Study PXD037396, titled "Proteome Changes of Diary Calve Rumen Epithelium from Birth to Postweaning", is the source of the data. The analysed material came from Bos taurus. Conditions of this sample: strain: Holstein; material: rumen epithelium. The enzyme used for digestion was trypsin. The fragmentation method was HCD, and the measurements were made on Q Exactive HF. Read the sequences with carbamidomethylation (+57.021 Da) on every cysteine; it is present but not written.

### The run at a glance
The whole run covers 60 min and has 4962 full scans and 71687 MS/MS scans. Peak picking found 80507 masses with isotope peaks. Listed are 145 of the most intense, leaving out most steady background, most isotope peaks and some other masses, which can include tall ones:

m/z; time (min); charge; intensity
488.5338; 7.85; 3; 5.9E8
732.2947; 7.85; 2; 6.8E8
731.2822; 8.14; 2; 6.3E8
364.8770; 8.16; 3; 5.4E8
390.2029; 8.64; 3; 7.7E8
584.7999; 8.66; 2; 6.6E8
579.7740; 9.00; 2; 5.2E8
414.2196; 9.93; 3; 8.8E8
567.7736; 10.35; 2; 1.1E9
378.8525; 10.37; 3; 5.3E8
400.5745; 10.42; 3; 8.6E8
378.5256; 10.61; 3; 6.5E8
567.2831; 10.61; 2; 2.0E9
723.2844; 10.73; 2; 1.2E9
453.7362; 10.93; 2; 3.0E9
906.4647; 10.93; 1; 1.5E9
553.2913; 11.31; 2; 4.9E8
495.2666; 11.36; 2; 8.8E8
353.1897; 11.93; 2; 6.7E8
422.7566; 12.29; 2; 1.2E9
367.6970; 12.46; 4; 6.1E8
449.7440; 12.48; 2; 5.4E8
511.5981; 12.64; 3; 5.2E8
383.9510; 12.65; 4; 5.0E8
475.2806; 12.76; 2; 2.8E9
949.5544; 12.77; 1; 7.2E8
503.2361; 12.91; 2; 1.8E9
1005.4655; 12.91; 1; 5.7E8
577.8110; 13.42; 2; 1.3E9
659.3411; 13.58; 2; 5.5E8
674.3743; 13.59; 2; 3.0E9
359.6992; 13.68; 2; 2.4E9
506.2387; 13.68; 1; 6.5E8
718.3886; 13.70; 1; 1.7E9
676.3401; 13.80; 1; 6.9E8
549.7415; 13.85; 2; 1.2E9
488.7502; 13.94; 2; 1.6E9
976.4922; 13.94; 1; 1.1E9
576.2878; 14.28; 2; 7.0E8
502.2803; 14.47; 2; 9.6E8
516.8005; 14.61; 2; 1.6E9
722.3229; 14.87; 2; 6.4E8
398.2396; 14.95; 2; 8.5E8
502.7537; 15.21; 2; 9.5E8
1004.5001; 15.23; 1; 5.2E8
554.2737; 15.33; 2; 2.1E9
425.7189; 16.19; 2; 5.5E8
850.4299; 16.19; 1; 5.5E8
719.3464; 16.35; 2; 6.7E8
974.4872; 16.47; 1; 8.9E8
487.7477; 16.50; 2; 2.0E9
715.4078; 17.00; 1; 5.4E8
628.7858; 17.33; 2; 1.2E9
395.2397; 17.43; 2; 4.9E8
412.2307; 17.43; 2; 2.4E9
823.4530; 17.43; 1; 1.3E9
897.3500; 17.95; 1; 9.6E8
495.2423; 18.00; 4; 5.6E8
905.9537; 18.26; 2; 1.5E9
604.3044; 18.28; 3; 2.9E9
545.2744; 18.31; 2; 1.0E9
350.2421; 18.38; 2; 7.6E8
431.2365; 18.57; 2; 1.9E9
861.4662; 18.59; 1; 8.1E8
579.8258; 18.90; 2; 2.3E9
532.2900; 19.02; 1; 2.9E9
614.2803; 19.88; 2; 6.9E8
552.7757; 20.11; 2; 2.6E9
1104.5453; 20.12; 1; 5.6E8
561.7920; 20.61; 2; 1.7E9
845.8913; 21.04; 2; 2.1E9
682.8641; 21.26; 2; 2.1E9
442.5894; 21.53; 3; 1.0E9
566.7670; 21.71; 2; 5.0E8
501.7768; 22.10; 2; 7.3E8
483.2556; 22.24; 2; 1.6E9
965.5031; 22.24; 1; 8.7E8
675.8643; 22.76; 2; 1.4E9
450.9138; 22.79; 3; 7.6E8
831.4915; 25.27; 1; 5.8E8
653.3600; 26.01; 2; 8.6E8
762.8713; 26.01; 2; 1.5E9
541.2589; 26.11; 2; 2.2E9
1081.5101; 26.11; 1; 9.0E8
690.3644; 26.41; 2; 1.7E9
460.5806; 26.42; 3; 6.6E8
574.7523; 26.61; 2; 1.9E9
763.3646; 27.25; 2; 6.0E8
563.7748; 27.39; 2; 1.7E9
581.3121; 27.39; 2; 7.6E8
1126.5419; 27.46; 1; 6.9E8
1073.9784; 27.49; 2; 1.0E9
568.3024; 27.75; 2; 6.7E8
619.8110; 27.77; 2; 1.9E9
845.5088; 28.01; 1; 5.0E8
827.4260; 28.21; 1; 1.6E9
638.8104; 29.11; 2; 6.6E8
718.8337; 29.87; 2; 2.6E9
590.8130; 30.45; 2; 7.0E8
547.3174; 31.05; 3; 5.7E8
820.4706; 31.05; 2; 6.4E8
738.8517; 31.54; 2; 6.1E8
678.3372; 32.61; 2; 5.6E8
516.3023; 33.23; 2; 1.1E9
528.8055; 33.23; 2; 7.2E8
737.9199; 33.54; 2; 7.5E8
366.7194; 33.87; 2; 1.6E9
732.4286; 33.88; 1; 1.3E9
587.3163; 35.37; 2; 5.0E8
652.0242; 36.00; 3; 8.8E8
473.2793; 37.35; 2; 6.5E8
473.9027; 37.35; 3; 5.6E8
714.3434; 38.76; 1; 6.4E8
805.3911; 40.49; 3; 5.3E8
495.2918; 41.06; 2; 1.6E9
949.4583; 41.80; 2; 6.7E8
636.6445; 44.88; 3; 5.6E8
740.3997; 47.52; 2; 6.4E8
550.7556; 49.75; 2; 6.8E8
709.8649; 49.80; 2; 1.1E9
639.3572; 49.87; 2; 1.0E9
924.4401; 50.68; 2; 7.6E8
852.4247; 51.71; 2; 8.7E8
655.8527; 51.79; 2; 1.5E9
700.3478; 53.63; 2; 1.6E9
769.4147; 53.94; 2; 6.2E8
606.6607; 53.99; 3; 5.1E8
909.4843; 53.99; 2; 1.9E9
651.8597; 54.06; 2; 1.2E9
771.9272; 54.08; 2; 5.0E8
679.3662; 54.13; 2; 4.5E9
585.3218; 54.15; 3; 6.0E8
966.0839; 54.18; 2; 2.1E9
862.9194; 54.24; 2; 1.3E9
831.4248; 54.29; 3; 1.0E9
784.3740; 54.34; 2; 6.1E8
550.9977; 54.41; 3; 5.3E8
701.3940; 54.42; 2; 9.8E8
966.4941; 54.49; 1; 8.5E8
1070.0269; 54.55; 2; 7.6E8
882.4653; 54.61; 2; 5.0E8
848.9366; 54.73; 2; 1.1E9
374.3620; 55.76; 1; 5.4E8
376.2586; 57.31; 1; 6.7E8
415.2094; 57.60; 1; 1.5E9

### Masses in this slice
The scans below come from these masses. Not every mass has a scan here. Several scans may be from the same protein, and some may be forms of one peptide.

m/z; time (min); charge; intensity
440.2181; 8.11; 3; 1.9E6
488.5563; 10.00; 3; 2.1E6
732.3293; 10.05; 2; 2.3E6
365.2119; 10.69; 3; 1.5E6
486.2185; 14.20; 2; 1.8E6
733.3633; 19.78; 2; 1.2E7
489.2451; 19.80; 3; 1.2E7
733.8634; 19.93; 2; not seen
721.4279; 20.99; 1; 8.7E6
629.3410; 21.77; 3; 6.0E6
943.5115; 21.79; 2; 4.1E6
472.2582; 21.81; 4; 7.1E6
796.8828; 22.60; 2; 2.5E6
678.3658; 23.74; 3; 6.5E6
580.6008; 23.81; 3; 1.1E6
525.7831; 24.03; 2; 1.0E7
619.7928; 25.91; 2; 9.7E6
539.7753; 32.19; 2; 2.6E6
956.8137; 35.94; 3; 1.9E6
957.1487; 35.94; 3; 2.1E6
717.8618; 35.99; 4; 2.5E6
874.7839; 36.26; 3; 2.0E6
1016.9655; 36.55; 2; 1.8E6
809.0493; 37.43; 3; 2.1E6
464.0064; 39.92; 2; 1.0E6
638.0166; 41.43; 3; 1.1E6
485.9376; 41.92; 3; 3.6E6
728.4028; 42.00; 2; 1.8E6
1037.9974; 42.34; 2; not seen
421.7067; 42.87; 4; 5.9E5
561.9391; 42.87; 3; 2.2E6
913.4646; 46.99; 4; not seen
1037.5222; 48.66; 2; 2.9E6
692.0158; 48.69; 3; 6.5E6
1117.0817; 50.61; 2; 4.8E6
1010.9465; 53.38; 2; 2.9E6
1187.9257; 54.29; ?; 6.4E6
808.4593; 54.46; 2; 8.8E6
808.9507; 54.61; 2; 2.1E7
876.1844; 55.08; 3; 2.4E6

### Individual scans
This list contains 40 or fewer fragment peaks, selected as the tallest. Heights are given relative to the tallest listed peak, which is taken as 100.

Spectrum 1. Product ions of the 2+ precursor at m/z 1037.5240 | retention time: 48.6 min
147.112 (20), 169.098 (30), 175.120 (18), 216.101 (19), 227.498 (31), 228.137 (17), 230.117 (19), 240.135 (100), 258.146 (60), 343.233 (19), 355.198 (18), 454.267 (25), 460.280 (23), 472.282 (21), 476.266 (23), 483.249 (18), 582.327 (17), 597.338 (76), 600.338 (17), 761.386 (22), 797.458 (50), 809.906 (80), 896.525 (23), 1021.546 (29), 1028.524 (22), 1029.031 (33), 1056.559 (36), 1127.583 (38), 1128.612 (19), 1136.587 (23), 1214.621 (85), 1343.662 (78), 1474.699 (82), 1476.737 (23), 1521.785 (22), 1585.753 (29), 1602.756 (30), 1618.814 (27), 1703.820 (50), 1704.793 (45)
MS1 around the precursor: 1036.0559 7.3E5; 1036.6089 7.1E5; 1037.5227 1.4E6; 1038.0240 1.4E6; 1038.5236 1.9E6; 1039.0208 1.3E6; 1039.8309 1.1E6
Match: VSALTQMESACVSIHEALK
Conf.: firm, 99%
Protein: Transmembrane emp24 domain-containing protein 7 (TMED7, A4IFT6)
Identified fragments:
147.112,y1+
169.098,b2-H2O+
240.135,b3-H2O+
258.146,b3+
454.267,b5-H2O+
460.280,y4+
472.282,b5+
582.327,b6-H2O+
597.338,y5+
600.338,b6+
797.458,y7+
896.525,y8+
1028.524,parent-H2O++
1029.031,parent-H2O++ iso1
1056.559,y9+
1127.583,y10+
1214.621,y11+
1343.662,y12+
1474.699,y13+
1585.753,y14-NH3+
1602.756,y14+
1703.820,y15+

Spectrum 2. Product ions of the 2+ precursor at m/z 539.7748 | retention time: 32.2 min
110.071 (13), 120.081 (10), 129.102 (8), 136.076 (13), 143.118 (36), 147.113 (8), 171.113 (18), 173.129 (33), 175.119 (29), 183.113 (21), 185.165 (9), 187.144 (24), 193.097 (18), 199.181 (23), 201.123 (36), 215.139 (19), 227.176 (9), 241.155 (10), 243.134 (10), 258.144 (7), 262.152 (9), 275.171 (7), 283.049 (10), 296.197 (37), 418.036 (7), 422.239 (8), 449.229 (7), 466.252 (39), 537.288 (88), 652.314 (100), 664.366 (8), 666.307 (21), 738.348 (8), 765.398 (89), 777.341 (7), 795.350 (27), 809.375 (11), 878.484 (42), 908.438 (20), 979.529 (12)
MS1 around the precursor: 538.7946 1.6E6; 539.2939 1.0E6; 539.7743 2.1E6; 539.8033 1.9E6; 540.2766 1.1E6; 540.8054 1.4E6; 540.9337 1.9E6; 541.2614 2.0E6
Match: GLLEEDFQK
Conf.: firm, 99%
Protein: Serine hydroxymethyltransferase, cytosolic (SHMT1, Q5E9P9)
Identified fragments:
120.081,imm(F)
129.102,y1-H2O+
143.118,a2+
147.113,y1+
171.113,b2+
258.144,y2-NH3+
275.171,y2+
422.239,y3+
666.307,y5+
777.341,y6-H2O+
795.350,y6+
908.438,y7+

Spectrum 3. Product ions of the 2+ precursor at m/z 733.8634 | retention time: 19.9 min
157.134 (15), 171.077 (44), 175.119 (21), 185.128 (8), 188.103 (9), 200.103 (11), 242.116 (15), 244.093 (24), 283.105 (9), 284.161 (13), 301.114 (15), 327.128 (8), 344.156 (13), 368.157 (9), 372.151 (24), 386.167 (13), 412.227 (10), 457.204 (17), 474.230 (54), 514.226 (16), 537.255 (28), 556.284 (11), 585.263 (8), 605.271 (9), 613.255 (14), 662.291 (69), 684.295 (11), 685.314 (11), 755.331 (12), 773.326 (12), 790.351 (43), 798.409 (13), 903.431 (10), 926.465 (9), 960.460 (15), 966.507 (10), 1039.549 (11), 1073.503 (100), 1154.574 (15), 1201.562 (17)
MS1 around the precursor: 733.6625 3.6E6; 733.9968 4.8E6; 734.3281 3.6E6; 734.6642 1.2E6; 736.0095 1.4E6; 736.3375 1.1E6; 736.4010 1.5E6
Match: AQYHTLQAGFSSR selected as M+1
Conf.: tentative, 40%
Other contenders: none of these - tentative, 60%
Protein: Plakophilin-3 (PKP3, Q08DQ0), if the peptide is right
Identified fragments:
175.119,y1+
200.103,b2+
966.507,y9+

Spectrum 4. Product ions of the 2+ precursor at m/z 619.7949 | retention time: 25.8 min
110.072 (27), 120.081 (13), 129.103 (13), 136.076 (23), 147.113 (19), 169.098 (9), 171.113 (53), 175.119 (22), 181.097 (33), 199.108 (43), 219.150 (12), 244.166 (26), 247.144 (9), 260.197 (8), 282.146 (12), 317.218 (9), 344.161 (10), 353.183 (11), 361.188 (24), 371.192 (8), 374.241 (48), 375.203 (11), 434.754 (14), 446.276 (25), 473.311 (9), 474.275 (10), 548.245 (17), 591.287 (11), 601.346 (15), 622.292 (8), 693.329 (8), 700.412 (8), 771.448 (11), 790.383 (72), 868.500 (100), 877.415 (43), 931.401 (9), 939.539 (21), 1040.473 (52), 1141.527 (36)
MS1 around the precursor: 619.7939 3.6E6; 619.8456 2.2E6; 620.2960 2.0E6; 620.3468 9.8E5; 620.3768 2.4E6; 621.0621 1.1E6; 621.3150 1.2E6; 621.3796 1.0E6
Match: PTYSPASWSSR
Conf.: firm, 99%
Protein: Plakophilin-3 (PKP3, Q08DQ0)
Identified fragments:
136.076,imm(Y)
169.098,int(PA)
171.113,a2+
175.119,y1+
181.097,b2-H2O+
199.108,b2+
344.161,b3-H2O+
622.292,y5+
693.329,y6+
790.383,y7+
877.415,y8+
1040.473,y9+
1141.527,y10+

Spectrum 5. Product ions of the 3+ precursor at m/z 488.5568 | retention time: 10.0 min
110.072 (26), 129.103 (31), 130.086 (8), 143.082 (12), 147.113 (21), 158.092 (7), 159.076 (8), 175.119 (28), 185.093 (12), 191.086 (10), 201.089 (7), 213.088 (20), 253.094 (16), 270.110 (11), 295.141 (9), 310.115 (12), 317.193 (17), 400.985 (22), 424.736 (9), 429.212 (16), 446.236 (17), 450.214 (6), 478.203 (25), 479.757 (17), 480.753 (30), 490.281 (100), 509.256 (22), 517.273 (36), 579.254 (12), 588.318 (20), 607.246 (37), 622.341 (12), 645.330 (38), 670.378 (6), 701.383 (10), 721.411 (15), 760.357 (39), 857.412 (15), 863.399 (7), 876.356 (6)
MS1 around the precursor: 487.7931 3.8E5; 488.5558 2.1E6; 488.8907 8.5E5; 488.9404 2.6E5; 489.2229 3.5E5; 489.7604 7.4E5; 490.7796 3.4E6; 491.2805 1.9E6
Match: HN[+0.9840]GPAEPDGAAEAAR
Conf.: good, 95%
Protein: Plakophilin-3 (PKP3, Q08DQ0)
Identified fragments:
110.072,imm(H)
143.082,int(AA)
158.092,y1-NH3+
175.119,y1+
185.093,int(PD-CO)
201.089,int(AE)
213.088,int(PD)
253.094,b2+
270.110,int(N[+0.9840]GP)
310.115,b3+
317.193,y3+
429.212,y9++
446.236,y4+
478.203,b5+
517.273,y5+
579.254,a6+
588.318,y6+
607.246,b6+
645.330,y7+
760.357,y8+
857.412,y9+
876.356,b9+

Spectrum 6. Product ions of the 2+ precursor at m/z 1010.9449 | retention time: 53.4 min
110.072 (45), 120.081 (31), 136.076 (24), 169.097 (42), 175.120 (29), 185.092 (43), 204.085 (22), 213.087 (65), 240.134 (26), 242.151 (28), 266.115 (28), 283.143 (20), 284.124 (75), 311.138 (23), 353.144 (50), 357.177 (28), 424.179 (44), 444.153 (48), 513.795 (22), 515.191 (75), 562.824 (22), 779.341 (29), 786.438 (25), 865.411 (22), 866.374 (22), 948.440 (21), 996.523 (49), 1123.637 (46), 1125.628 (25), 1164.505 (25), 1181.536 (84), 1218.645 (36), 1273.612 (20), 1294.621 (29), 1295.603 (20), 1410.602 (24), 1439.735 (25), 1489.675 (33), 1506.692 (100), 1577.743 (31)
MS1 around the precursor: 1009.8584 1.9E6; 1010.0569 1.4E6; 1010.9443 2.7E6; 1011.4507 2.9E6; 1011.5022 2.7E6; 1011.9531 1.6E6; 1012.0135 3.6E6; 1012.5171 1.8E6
Match: DPACAPDLPAFSHGGFFTN
Conf.: good, 90%
Protein: Amine oxidase [copper-containing] 3 (AOC3, Q9TTK6)
Identified fragments:
110.072,imm(H)
120.081,imm(F)
169.097,int(PA)
185.092,a2+
213.087,b2+
266.115,b3-H2O+
284.124,b3+
444.153,b4+
515.191,b5+
779.341,y7+
866.374,y8+
1164.505,y11-NH3+
1181.536,y11+
1294.621,y12+
1489.675,y14-NH3+
1506.692,y14+
1577.743,y15+

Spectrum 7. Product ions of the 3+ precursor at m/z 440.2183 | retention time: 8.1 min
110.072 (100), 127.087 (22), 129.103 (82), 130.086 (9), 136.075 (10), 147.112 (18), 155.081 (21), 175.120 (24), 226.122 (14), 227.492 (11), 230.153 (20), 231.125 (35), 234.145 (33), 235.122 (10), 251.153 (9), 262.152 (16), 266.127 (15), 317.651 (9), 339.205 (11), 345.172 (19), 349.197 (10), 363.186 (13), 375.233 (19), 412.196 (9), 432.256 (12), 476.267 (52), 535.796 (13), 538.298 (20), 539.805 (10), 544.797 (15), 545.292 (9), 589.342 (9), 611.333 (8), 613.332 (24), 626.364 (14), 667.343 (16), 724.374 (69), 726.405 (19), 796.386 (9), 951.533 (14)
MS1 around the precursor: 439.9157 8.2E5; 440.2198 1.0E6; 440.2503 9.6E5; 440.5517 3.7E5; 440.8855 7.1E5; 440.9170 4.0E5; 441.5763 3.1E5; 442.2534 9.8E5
Match: HQEKEEYISR
Conf.: firm, 99%
Protein: Golgin A2 (GOLGA2, A0A3Q1LTM9)
Identified fragments:
110.072,imm(H)
136.075,imm(Y)
175.120,y1+
262.152,y2+
266.127,b2+
317.651,b5-H2O++
375.233,y3+
538.298,y4+
667.343,y5+
796.386,y6+

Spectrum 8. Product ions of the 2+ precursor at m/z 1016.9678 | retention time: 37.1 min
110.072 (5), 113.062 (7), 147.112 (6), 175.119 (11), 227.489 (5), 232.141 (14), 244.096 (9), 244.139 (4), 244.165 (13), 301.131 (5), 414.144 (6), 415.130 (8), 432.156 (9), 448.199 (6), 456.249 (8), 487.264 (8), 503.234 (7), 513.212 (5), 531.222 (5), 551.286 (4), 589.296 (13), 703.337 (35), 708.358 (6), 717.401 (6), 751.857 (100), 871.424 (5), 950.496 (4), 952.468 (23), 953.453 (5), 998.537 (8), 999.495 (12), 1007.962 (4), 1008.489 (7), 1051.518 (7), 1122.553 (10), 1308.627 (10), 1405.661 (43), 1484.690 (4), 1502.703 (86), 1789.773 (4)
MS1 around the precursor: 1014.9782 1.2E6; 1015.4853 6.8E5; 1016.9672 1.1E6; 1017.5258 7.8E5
Match: QDMGVPPGEAVGCFTPQSR
Conf.: good, 90%
Protein: Plakophilin-3 (PKP3, Q08DQ0)
Identified fragments:
175.119,y1+
244.096,b2+
244.139,y2-H2O+
414.144,b4-H2O+
415.130,b4-NH3+
432.156,b4+
487.264,y4+
503.234,a5+
513.212,b5-H2O+
531.222,b5+
551.286,int(PPGEAV)
703.337,y13++
751.857,y14++
1007.962,parent-H2O++
1051.518,y9+
1122.553,y10+
1405.661,y13+
1484.690,y14-H2O+
1502.703,y14+

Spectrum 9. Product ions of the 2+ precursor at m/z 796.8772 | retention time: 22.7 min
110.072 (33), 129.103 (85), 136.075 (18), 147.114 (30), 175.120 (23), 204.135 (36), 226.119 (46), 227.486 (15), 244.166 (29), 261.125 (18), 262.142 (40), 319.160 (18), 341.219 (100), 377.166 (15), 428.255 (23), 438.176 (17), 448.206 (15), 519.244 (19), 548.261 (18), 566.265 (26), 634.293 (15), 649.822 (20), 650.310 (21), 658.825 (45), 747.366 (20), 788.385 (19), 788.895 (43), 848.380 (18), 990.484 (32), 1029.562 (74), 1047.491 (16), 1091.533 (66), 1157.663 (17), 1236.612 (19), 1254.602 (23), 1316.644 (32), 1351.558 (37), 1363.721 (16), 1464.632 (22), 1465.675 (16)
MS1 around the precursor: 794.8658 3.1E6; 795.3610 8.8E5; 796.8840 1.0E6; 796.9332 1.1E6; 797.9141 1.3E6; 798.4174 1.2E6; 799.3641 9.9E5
Match: KLGEMWNNTAADDK
Conf.: firm, 99%
Protein: High mobility group protein B1 (HMGB1, P10103)
Identified fragments:
129.103,y1-H2O+
147.114,y1+
262.142,y2+
377.166,y3+
428.255,b4+
448.206,y4+
519.244,y5+
848.380,y8+
1351.558,y12+
1464.632,y13+

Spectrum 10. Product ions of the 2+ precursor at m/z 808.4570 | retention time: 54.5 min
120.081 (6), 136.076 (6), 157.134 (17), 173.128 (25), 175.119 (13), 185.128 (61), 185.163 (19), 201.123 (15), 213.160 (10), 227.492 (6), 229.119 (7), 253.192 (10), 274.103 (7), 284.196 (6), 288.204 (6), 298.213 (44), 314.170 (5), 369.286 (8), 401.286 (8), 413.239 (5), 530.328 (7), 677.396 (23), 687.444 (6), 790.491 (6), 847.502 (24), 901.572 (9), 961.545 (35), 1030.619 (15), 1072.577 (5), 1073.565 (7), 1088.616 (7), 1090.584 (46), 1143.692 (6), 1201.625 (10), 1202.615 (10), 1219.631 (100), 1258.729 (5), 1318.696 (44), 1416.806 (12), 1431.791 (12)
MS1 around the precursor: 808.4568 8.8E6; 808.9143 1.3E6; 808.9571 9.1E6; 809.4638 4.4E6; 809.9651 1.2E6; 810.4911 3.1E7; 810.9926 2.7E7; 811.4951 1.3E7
Match: LALVEENGIFELLR
Conf.: firm, 99%
Protein: Plakophilin-3 (PKP3, Q08DQ0)
Identified fragments:
120.081,imm(F)
157.134,a2+
175.119,y1+
185.128,b2+
185.163,int(LV-CO)
201.123,int(VE-CO)
213.160,int(LV)
229.119,int(VE)
284.196,int(ALV)
288.204,y2+
298.213,b3+
401.286,y3+
413.239,int(ALVE)
530.328,y4+
677.396,y5+
790.491,y6+
847.502,y7+
961.545,y8+
1072.577,y9-H2O+
1073.565,y9-NH3+
1090.584,y9+
1201.625,y10-H2O+
1202.615,y10-NH3+
1219.631,y10+
1318.696,y11+
1431.791,y12+

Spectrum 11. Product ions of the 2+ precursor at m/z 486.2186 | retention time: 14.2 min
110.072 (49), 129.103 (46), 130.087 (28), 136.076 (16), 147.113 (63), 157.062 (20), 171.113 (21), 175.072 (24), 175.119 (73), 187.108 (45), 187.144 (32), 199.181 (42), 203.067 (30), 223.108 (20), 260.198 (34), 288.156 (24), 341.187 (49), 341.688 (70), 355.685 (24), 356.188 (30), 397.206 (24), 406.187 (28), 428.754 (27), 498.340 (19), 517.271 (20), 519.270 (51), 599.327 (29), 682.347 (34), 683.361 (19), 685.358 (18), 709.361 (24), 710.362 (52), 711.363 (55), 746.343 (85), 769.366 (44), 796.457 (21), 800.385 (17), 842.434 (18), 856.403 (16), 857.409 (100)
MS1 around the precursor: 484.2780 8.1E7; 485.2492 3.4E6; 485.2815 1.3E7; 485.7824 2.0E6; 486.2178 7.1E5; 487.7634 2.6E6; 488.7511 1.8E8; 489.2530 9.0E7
Match: SDSYICAR
Conf.: firm, 99%
Protein: Beta-defensin 1 (A0AAA9TCM1)
Identified fragments:
136.076,imm(Y)
175.072,a2+
175.119,y1+
203.067,b2+
406.187,y3+
519.270,y4+
769.366,y6+

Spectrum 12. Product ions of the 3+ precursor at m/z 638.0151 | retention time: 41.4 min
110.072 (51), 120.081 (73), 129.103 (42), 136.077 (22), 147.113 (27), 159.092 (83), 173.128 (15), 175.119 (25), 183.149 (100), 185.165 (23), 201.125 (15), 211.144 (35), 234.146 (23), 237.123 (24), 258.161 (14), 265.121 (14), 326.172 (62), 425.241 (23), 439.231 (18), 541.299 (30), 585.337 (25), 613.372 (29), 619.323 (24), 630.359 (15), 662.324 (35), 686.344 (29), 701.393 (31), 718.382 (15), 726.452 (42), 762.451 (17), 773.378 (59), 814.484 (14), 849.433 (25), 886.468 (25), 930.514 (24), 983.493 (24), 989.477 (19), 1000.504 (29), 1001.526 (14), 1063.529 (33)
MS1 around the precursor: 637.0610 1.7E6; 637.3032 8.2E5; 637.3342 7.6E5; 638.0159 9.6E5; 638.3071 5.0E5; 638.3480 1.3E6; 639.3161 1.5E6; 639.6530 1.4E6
Match: KNVTGILWNLSSSDHLK
Conf.: good, 90%
Protein: Plakophilin-3 (PKP3, Q08DQ0)
Identified fragments:
110.072,imm(H)
129.103,y1-H2O+
147.113,y1+
159.092,imm(W)
613.372,b6+
686.344,y6+
726.452,b7+
773.378,y7+
886.468,y8+
983.493,y9-NH3+
1000.504,y9+

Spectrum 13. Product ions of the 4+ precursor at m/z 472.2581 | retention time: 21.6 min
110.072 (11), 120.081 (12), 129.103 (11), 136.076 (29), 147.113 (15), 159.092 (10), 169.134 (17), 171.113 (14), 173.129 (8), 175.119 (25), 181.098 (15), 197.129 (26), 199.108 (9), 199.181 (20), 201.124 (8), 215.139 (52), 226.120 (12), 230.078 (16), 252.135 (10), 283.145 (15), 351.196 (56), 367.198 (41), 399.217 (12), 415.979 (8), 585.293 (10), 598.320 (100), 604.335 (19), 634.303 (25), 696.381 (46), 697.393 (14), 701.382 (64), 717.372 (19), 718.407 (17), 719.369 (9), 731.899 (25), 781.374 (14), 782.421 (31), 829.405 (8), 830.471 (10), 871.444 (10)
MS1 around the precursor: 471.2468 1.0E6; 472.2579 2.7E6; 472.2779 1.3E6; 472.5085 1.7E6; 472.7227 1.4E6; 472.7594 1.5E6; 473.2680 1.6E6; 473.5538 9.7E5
Match: GAPPTAPVPARPVSFHER
Conf.: good, 90%
Protein: Plakophilin-3 (PKP3, Q08DQ0)
Identified fragments:
110.072,imm(H)
120.081,imm(F)
175.119,y1+
226.120,b3+
367.198,int(APPT)
399.217,y10+++
415.979,y15++++
598.320,y10++
696.381,y12++
731.899,y13++
782.421,y14++
871.444,y7+

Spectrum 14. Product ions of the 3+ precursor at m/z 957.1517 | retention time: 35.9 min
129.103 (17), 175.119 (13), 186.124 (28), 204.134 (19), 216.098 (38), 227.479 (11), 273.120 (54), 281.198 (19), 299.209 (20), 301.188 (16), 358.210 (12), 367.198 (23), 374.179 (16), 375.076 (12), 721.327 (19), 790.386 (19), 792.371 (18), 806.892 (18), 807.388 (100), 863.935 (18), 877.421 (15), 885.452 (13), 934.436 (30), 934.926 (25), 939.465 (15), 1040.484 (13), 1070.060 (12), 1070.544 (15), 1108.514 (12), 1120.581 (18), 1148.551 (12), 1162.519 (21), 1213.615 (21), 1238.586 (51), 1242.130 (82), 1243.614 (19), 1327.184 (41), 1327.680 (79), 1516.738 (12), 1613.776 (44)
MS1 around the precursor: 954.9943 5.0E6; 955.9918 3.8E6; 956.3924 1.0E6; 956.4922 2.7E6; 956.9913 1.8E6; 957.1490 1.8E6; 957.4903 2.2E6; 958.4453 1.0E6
Match: SQGLGGETSTFRPIAKPTYSPASWSSR selected as M+1
Conf.: good, 90%
Protein: Plakophilin-3 (PKP3, Q08DQ0)
Identified fragments:
175.119,y1+
216.098,b2+
273.120,b3+
790.386,y7+
877.421,y8+
1040.484,y9+
1070.060,y19++
1120.581,y20++
1213.615,y22++
1238.586,y11+
1242.130,y23++
1327.184,y25++
1327.680,y25++ iso1

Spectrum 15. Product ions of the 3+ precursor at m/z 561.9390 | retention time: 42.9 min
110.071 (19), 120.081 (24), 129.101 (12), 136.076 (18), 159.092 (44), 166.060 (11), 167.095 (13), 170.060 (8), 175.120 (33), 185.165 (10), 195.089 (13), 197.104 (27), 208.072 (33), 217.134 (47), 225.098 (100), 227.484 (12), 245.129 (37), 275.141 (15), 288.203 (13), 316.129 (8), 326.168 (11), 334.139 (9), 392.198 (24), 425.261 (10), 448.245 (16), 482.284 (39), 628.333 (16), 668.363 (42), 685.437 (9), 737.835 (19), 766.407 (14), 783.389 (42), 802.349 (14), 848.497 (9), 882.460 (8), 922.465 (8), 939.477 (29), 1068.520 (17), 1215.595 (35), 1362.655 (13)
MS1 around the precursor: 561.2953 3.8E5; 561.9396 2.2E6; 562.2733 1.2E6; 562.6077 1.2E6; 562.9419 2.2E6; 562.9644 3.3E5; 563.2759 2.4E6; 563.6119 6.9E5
Match: SHPFFEGVDWGHIR
Conf.: firm, 99%
Protein: non-specific serine/threonine protein kinase (STK38L, A7MB32)
Identified fragments:
110.071,imm(H)
120.081,imm(F)
159.092,imm(W)
167.095,int(GH-CO)
175.120,y1+
195.089,int(GH)
197.104,a2+
217.134,int(PF-CO)
225.098,b2+
245.129,int(PF)
288.203,y2+
316.129,int(FEG-H2O)
326.168,y5-NH3++
334.139,int(FEG)
392.198,y6++
425.261,y3+
482.284,y4+
668.363,y5+
783.389,y6+
802.349,b7+
882.460,y7+
939.477,y8+
1068.520,y9+
1215.595,y10+
1362.655,y11+

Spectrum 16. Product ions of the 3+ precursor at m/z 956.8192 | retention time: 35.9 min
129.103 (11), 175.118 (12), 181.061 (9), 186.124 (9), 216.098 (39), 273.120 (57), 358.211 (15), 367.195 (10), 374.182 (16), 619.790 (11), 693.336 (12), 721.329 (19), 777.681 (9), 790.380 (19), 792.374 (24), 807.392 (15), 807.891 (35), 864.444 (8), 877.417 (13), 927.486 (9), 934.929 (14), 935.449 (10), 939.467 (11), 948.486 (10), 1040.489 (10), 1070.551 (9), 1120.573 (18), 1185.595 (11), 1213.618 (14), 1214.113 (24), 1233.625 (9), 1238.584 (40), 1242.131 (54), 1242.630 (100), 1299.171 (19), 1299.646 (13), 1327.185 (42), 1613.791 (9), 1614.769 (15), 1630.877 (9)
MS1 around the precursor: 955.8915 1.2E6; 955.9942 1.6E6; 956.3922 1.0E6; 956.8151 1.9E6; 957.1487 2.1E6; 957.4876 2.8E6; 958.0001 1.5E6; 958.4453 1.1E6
Against scan 4, the neutral mass is about 1629.86 Da heavier. Shared peaks include scan 4's y1+, y6+, y7+, y8+ and y9+.
Match: SQGLGGETSTFRPIAKPTYSPASWSSR
Conf.: good, 90%
Protein: Plakophilin-3 (PKP3, Q08DQ0)
Identified fragments:
175.118,y1+
216.098,b2+
273.120,b3+
619.790,y11++
693.336,y6+
790.380,y7+
864.444,b17++
877.417,y8+
1040.489,y9+
1120.573,y20++
1213.618,y22++
1214.113,y22++ iso1
1233.625,y23-NH3++
1238.584,y11+
1242.131,y23++
1242.630,y23++ iso1
1327.185,y25++
1630.877,b16+

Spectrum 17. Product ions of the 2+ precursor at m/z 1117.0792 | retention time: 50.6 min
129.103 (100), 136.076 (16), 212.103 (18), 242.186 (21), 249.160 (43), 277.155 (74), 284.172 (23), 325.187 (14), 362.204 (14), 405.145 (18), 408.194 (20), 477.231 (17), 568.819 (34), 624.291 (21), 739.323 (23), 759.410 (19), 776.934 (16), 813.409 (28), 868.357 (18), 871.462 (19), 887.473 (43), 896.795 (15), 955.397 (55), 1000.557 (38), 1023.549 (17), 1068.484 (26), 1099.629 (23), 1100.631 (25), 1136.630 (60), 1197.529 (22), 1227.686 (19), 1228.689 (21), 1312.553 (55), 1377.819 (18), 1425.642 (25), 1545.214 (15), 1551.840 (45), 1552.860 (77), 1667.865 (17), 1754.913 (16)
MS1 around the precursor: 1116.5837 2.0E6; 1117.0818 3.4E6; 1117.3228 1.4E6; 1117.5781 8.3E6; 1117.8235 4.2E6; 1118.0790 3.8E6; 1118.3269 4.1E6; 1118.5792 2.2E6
Match: YLMASDPN[+0.9840]LQVLGAAYIQHK
Conf.: good, 90%
Other contenders: YLMASDPNLQ[+0.9840]VLGAAYIQHK - speculative, 5%
Too few site-determining ions to place the modification firmly.
Protein: Plakophilin-3 (PKP3, Q08DQ0)
Identified fragments, taking the likeliest candidate:
129.103,y1-H2O+
136.076,imm(Y)
249.160,a2+
277.155,b2+
284.172,y2+
405.145,int(MASD)
408.194,b3+
759.410,y6+
776.934,y14++
887.473,y8+
1000.557,y9+
1099.629,y10+
1100.631,y10+ iso1
1227.686,y11+
1228.689,y11+ iso1
1552.860,y14+
1667.865,y15+
1754.913,y16+

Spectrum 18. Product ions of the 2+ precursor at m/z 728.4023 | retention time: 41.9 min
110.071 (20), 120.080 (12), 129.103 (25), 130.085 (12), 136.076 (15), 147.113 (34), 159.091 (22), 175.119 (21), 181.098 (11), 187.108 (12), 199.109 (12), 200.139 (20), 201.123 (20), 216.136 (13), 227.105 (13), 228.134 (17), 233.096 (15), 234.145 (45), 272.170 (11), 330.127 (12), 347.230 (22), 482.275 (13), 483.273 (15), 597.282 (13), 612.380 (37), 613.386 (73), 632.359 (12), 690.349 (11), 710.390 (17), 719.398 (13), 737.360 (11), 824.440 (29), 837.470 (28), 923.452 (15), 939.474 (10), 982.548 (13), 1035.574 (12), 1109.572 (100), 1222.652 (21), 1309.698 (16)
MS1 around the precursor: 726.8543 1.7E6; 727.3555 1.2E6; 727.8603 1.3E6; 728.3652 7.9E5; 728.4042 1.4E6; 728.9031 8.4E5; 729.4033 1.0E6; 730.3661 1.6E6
Match: LGWVRPDLGDLSK
Conf.: good, 90%
Protein: NADH dehydrogenase [ubiquinone] 1 alpha subcomplex subunit 8 (NDUFA8, P42029)
Identified fragments:
129.103,y1-H2O+
130.085,y1-NH3+
147.113,y1+
159.091,imm(W)
201.123,int(LS)
216.136,y2-H2O+
234.145,y2+
347.230,y3+
482.275,int(RPDL)
632.359,y6+
719.398,parent-H2O++
824.440,b7+
982.548,y9-H2O+
1109.572,b10+
1222.652,b11+
1309.698,b12+

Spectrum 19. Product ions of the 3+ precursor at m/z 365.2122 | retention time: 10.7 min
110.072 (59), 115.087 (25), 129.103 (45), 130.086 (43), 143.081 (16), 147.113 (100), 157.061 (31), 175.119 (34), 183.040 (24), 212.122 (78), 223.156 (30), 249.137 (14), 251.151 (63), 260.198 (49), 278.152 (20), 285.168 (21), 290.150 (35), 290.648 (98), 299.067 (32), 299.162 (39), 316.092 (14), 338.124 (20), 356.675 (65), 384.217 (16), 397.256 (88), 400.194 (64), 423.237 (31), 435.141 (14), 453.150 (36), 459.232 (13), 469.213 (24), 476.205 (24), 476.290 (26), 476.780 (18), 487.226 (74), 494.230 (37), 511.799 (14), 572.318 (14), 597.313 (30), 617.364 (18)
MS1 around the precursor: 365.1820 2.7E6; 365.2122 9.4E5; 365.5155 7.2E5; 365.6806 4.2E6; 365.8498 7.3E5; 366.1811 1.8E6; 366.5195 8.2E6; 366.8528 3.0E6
Match: AAALAHLDRR
Conf.: good, 90%
Protein: Amine oxidase [copper-containing] 3 (AOC3, Q9TTK6) (or a close relative)
Identified fragments:
110.072,imm(H)
115.087,a2+
143.081,b2+
175.119,y1+
384.217,y6++
511.799,y9++

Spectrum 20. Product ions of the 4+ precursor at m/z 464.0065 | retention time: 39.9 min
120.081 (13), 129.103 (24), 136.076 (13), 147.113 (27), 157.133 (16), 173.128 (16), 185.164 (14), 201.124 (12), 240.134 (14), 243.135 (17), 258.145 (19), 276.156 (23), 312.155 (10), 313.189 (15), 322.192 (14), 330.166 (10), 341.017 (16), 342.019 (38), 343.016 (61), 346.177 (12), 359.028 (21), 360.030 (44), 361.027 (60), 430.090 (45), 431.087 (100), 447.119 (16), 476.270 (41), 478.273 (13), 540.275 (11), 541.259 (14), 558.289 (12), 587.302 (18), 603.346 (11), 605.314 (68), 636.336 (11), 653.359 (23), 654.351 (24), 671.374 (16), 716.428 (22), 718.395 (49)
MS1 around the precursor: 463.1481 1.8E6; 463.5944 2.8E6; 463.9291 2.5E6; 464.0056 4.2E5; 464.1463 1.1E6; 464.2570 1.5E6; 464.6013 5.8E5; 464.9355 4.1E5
Match: no confident match

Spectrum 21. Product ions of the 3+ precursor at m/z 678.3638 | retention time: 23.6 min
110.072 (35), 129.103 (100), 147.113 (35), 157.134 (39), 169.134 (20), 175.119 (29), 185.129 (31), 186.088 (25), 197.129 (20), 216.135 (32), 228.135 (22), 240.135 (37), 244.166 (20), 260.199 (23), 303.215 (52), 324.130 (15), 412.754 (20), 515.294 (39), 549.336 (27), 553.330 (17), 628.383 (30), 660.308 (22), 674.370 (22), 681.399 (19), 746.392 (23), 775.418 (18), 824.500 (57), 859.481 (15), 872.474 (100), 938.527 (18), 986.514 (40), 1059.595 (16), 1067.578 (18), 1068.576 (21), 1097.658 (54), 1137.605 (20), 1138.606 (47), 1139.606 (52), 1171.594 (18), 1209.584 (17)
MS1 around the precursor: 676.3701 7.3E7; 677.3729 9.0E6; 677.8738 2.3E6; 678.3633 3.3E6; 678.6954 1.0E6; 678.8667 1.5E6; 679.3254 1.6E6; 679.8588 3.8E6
Match: KDPVLQPDGDGSPVLPDKR
Conf.: good, 90%
Protein: ADP-ribosylation factor-like protein 6-interacting protein 6 (ARL6IP6, Q3MHM8)
Identified fragments:
175.119,y1+
216.135,a2+
303.215,y2+
412.754,y7++
515.294,y4+
553.330,b5+
628.383,y5+
681.399,b6+
824.500,y7+
1209.584,b12+

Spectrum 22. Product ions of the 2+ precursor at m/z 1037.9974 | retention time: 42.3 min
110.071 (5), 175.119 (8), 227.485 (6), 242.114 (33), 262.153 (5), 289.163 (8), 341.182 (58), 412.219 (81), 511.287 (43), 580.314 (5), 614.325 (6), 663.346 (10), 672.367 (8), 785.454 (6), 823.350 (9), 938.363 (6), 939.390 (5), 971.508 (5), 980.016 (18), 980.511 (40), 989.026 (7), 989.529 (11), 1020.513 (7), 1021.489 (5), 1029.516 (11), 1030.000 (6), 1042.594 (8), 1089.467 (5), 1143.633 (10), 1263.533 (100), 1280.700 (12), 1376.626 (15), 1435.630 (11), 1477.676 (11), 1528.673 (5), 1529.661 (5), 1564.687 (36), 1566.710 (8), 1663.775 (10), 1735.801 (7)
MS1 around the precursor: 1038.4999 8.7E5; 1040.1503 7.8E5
Match: [+42.0106]-AQVAVSTLPVEDEESSESR
Conf.: firm, 99%
Protein: General transcription factor II-I (GTF2I, A7MB80)
Identified fragments:
175.119,y1+
242.114,b2+
262.153,y2+
341.182,b3+
412.219,b4+
511.287,b5+
580.314,b6-H2O+
823.350,y7+
938.363,y8+
1263.533,y11+
1376.626,y12+
1477.676,y13+
1564.687,y14+
1663.775,y15+

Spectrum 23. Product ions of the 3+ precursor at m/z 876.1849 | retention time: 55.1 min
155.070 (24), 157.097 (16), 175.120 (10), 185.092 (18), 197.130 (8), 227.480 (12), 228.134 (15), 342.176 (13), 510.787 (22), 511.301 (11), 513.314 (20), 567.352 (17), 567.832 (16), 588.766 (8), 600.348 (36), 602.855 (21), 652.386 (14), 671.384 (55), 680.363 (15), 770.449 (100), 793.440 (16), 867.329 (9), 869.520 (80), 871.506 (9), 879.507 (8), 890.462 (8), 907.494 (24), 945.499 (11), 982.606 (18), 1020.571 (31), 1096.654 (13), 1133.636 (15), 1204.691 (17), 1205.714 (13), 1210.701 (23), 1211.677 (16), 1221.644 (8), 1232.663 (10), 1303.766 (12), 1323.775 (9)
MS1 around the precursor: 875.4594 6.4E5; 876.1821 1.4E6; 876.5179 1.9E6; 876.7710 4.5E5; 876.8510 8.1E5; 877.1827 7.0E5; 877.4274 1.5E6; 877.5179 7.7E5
Match: SPPADVLINIIAVLNNLVVASPVAAR
Conf.: firm, 98%
Protein: Plakophilin-3 (PKP3, Q08DQ0)
Identified fragments:
157.097,a2+
175.120,y1+
185.092,b2+
197.130,int(PV)
228.134,int(IN)
342.176,int(LNN)
513.314,y5+
600.348,y6+
671.384,y7+
680.363,b7+
770.449,y8+
793.440,b8+
869.520,y9+
890.462,b9-NH3+
907.494,b9+
982.606,y10+
1020.571,b10+
1096.654,y11+
1204.691,b12+
1210.701,y12+
1303.766,b13+
1323.775,y13+

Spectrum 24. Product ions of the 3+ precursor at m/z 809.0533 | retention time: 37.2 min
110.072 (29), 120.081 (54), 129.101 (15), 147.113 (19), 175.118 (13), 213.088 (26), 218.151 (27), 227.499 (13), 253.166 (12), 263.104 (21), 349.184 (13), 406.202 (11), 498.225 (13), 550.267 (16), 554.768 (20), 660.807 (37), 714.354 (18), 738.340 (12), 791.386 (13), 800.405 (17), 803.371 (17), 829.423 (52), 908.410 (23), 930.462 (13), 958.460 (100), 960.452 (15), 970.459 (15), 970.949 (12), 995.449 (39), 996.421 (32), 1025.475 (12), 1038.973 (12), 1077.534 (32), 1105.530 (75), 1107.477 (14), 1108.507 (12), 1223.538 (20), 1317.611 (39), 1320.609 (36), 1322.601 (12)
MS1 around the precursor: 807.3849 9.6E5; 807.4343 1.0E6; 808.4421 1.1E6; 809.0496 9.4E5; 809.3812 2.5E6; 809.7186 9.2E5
Match: LRFPAEDEFPDLSGHNNHMAK
Conf.: firm, 99%
Protein: Creatine kinase B-type (CKB, Q5EA61)
Identified fragments:
110.072,imm(H)
120.081,imm(F)
129.101,y1-H2O+
147.113,y1+
213.088,int(PD)
218.151,y2+
253.166,b2-NH3+
349.184,y3+
406.202,b7-H2O++
498.225,y9++
554.768,y10++
660.807,y12++
803.371,parent-NH3+++
829.423,b7+
908.410,y8+
930.462,a8+
958.460,b8+
970.459,b17++
995.449,y9+
996.421,y18-NH3++
1038.973,b18++
1077.534,a9+
1105.530,b9+
1223.538,y11+
1317.611,b11+
1320.609,y12+

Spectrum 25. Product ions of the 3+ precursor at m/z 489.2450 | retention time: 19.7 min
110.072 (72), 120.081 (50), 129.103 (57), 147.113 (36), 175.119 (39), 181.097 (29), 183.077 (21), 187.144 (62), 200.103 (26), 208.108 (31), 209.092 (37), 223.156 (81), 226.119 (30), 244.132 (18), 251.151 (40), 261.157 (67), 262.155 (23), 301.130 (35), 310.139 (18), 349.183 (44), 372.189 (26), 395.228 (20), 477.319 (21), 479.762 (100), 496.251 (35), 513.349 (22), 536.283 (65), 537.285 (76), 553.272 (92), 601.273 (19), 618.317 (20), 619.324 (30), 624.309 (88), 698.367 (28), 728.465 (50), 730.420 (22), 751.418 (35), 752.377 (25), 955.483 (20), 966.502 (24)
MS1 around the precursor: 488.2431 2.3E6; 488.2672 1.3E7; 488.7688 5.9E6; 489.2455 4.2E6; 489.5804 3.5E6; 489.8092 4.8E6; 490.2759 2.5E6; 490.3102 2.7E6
Match: AQYHTLQAGFSSR
Conf.: firm, 99%
Protein: Plakophilin-3 (PKP3, Q08DQ0)
Identified fragments:
110.072,imm(H)
120.081,imm(F)
175.119,y1+
183.077,b2-NH3+
200.103,b2+
349.183,y3+
496.251,y4+
553.272,y5+
601.273,b5+
624.309,y6+
752.377,y7+
966.502,y9+

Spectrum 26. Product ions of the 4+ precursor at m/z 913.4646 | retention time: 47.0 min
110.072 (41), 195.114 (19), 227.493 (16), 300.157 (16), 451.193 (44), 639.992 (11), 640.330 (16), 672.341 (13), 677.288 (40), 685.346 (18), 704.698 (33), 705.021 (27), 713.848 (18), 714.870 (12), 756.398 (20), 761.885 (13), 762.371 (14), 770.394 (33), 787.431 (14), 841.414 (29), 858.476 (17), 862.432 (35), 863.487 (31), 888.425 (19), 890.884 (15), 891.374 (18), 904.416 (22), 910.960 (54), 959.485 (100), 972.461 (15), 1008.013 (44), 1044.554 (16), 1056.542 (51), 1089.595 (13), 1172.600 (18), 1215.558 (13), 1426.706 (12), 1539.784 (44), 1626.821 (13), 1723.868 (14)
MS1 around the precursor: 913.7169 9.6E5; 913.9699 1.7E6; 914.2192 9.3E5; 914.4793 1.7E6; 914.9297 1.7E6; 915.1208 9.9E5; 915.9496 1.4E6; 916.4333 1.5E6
Match: [+42.0106]-AAEHPEPPKGELQLPPPPPPGHYGAWAAQELQAK
Conf.: good, 90%
Protein: Splicing factor 3b subunit 2 (SF3B2, F1MC31)
Identified fragments:
110.072,imm(H)
195.114,int(PP)
300.157,int(GEL)
451.193,b4+
639.992,y18+++
640.330,y18+++ iso1
672.341,y19+++
677.288,b6+
704.698,y20+++
713.848,b13++
761.885,b14-NH3++
770.394,b14++
787.431,y7+
858.476,y8+
862.432,y16++
910.960,y17++
959.485,y18++
1008.013,y19++
1044.554,y9+
1056.542,y20++
1172.600,y11+
1426.706,b13+
1539.784,b14+
1626.821,y15+
1723.868,y16+

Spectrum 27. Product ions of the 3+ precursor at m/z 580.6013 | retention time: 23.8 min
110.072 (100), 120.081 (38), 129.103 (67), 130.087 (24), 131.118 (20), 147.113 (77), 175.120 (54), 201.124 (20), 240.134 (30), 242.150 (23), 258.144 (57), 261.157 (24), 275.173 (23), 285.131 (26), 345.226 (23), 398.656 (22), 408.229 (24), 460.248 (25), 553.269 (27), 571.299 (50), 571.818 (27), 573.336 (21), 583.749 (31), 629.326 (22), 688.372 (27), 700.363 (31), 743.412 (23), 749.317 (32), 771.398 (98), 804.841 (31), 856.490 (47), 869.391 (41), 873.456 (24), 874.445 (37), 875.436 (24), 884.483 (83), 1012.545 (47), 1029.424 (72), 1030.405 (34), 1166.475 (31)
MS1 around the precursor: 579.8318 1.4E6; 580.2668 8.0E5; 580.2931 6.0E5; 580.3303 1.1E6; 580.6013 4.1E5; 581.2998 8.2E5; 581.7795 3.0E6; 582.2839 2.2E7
Match: IQSMLHCCGVTNYR selected as M+1
Conf.: good, 90%
Protein: Tetraspanin-6 (TSPAN6, Q32KU6)
Identified fragments:
110.072,imm(H)
175.120,y1+
240.134,int(GVT-H2O)
242.150,b2+
258.144,int(GVT)
553.269,y4+
583.749,y9++
749.317,y12++
804.841,y13-NH3++
869.391,y7+
1029.424,y8+
1166.475,y9+

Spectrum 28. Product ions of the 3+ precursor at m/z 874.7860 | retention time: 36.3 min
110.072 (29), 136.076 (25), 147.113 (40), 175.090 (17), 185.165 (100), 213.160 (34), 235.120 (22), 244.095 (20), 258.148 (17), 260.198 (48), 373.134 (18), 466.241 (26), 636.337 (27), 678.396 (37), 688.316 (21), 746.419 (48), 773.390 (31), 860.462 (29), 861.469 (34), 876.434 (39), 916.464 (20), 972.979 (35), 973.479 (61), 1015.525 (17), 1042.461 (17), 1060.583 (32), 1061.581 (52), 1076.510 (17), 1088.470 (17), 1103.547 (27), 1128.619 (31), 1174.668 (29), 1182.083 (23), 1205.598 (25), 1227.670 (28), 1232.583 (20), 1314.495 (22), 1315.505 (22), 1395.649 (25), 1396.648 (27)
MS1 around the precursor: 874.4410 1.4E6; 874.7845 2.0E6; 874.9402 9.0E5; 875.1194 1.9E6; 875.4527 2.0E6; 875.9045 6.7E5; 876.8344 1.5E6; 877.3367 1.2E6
Match: LVSGIAHPGPAAGVYETTQHFNDIK
Conf.: good, 90%
Protein: Lectin, mannose binding 1 (LMAN1, F1ME46)
Identified fragments:
110.072,imm(H)
136.076,imm(Y)
147.113,y1+
185.165,a2+
213.160,b2+
235.120,int(HP)
258.148,int(SGI)
260.198,y2+
636.337,y5+
678.396,b7+
773.390,y6+
916.464,b19-H2O++
972.979,y18++
973.479,y18++ iso1
1103.547,y9+
1128.619,b13+
1182.083,b23++
1205.598,y23++
1232.583,y10+
1395.649,y11+
1396.648,y11+ iso1

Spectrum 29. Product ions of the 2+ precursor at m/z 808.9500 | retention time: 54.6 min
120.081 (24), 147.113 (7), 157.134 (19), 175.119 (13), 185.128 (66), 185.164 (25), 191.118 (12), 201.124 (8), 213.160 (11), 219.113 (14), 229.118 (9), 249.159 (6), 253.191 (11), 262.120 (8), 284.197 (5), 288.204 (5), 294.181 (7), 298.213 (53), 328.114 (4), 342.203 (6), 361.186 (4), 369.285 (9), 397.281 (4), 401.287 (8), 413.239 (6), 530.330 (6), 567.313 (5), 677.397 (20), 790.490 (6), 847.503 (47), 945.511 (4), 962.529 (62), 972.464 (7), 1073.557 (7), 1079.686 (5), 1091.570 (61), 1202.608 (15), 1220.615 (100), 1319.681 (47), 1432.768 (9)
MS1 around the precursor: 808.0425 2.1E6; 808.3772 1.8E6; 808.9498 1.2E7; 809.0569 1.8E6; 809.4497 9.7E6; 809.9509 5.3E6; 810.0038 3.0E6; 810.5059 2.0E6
Relative to scan 10, the neutral mass is about 0.99 Da heavier. The peaks in common include scan 10's b2+, b3+, y1+, y2+, y3+, y4+, y5+ and y7+. Moved by the same mass: scan 10's y8+ to 962.529, y9+ to 1091.570, y10+ to 1220.615, y11+ to 1319.681, y12+ to 1432.768.
Match: LALVEEN[+0.9840]GIFELLR
Conf.: firm, 99%
Protein: Plakophilin-3 (PKP3, Q08DQ0)
Identified fragments:
120.081,imm(F)
157.134,a2+
175.119,y1+
185.128,b2+
185.164,int(LV-CO)
201.124,int(VE-CO)
213.160,int(LV)
229.118,int(VE)
284.197,int(ALV)
288.204,y2+
298.213,b3+
342.203,int(LVE)
369.285,a4+
397.281,b4+
401.287,y3+
413.239,int(ALVE)
530.330,y4+
677.397,y5+
847.503,y7+
945.511,y8-NH3+
962.529,y8+
1073.557,y9-H2O+
1091.570,y9+
1202.608,y10-H2O+
1220.615,y10+
1319.681,y11+
1432.768,y12+

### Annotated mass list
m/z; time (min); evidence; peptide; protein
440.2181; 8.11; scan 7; HQEKEEYISR; GOLGA2
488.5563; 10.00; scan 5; HN[+0.9840]GPAEPDGAAEAAR; PKP3
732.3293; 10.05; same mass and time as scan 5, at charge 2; HN[+0.9840]GPAEPDGAAEAAR; PKP3
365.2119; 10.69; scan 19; AAALAHLDRR; AOC3 (or a close relative)
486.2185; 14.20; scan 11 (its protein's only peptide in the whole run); SDSYICAR; Beta-defensin 1 (A0AAA9TCM1) (rests on one peptide)
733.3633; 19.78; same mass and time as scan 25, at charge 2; AQYHTLQAGFSSR; PKP3
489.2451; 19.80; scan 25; AQYHTLQAGFSSR; PKP3
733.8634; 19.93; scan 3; AQYHTLQAGFSSR selected as M+1 (only a guess); PKP3, if the peptide is right
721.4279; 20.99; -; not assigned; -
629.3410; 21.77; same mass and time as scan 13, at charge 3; GAPPTAPVPARPVSFHER; PKP3
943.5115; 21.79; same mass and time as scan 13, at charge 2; GAPPTAPVPARPVSFHER; PKP3
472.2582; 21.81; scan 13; GAPPTAPVPARPVSFHER; PKP3
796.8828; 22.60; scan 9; KLGEMWNNTAADDK; HMGB1
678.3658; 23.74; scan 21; KDPVLQPDGDGSPVLPDKR; ARL6IP6
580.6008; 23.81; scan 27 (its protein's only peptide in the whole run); IQSMLHCCGVTNYR selected as M+1; TSPAN6 (rests on one peptide)
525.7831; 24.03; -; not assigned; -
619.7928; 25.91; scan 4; PTYSPASWSSR; PKP3
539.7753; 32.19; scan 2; GLLEEDFQK; SHMT1
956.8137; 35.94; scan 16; SQGLGGETSTFRPIAKPTYSPASWSSR; PKP3
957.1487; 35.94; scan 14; SQGLGGETSTFRPIAKPTYSPASWSSR selected as M+1; PKP3
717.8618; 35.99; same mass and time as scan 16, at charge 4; SQGLGGETSTFRPIAKPTYSPASWSSR; PKP3
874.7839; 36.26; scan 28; LVSGIAHPGPAAGVYETTQHFNDIK; LMAN1
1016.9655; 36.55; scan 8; QDMGVPPGEAVGCFTPQSR; PKP3
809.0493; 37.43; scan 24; LRFPAEDEFPDLSGHNNHMAK; CKB
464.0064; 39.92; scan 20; not assigned; -
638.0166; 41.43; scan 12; KNVTGILWNLSSSDHLK; PKP3
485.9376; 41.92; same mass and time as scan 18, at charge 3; LGWVRPDLGDLSK; NDUFA8
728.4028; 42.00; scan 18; LGWVRPDLGDLSK; NDUFA8
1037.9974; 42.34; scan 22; [+42.0106]-AQVAVSTLPVEDEESSESR; GTF2I
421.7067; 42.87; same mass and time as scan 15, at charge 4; SHPFFEGVDWGHIR; STK38L
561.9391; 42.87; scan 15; SHPFFEGVDWGHIR; STK38L
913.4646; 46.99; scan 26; [+42.0106]-AAEHPEPPKGELQLPPPPPPGHYGAWAAQELQAK; SF3B2
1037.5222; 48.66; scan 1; VSALTQMESACVSIHEALK; TMED7
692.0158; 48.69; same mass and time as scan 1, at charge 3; VSALTQMESACVSIHEALK; TMED7
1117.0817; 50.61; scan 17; YLMASDPN[+0.9840]LQVLGAAYIQHK (site uncertain); PKP3
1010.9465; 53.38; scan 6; DPACAPDLPAFSHGGFFTN; AOC3
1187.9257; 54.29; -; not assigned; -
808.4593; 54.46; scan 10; LALVEENGIFELLR; PKP3
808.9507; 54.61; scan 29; LALVEEN[+0.9840]GIFELLR; PKP3
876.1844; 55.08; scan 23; SPPADVLINIIAVLNNLVVASPVAAR; PKP3

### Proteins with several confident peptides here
- Scans 4, 5, 8, 10, 12, 13, 14, 16, 17, 23, 25 and 29: 10 peptides of Plakophilin-3 (PKP3, Q08DQ0). These scans cover residues 63-77, 82-121, 149-166, 324-343, 394-407, 418-434, 553-571 and 708-733 of its 793 residues. Scan 3 may belong here too.
- Scans 6 and 19: 2 peptides of Amine oxidase [copper-containing] 3 (AOC3, Q9TTK6). These scans cover residues 107-116 and 745-763 of its 763 residues. 1 of the peptides could also come from a close relative.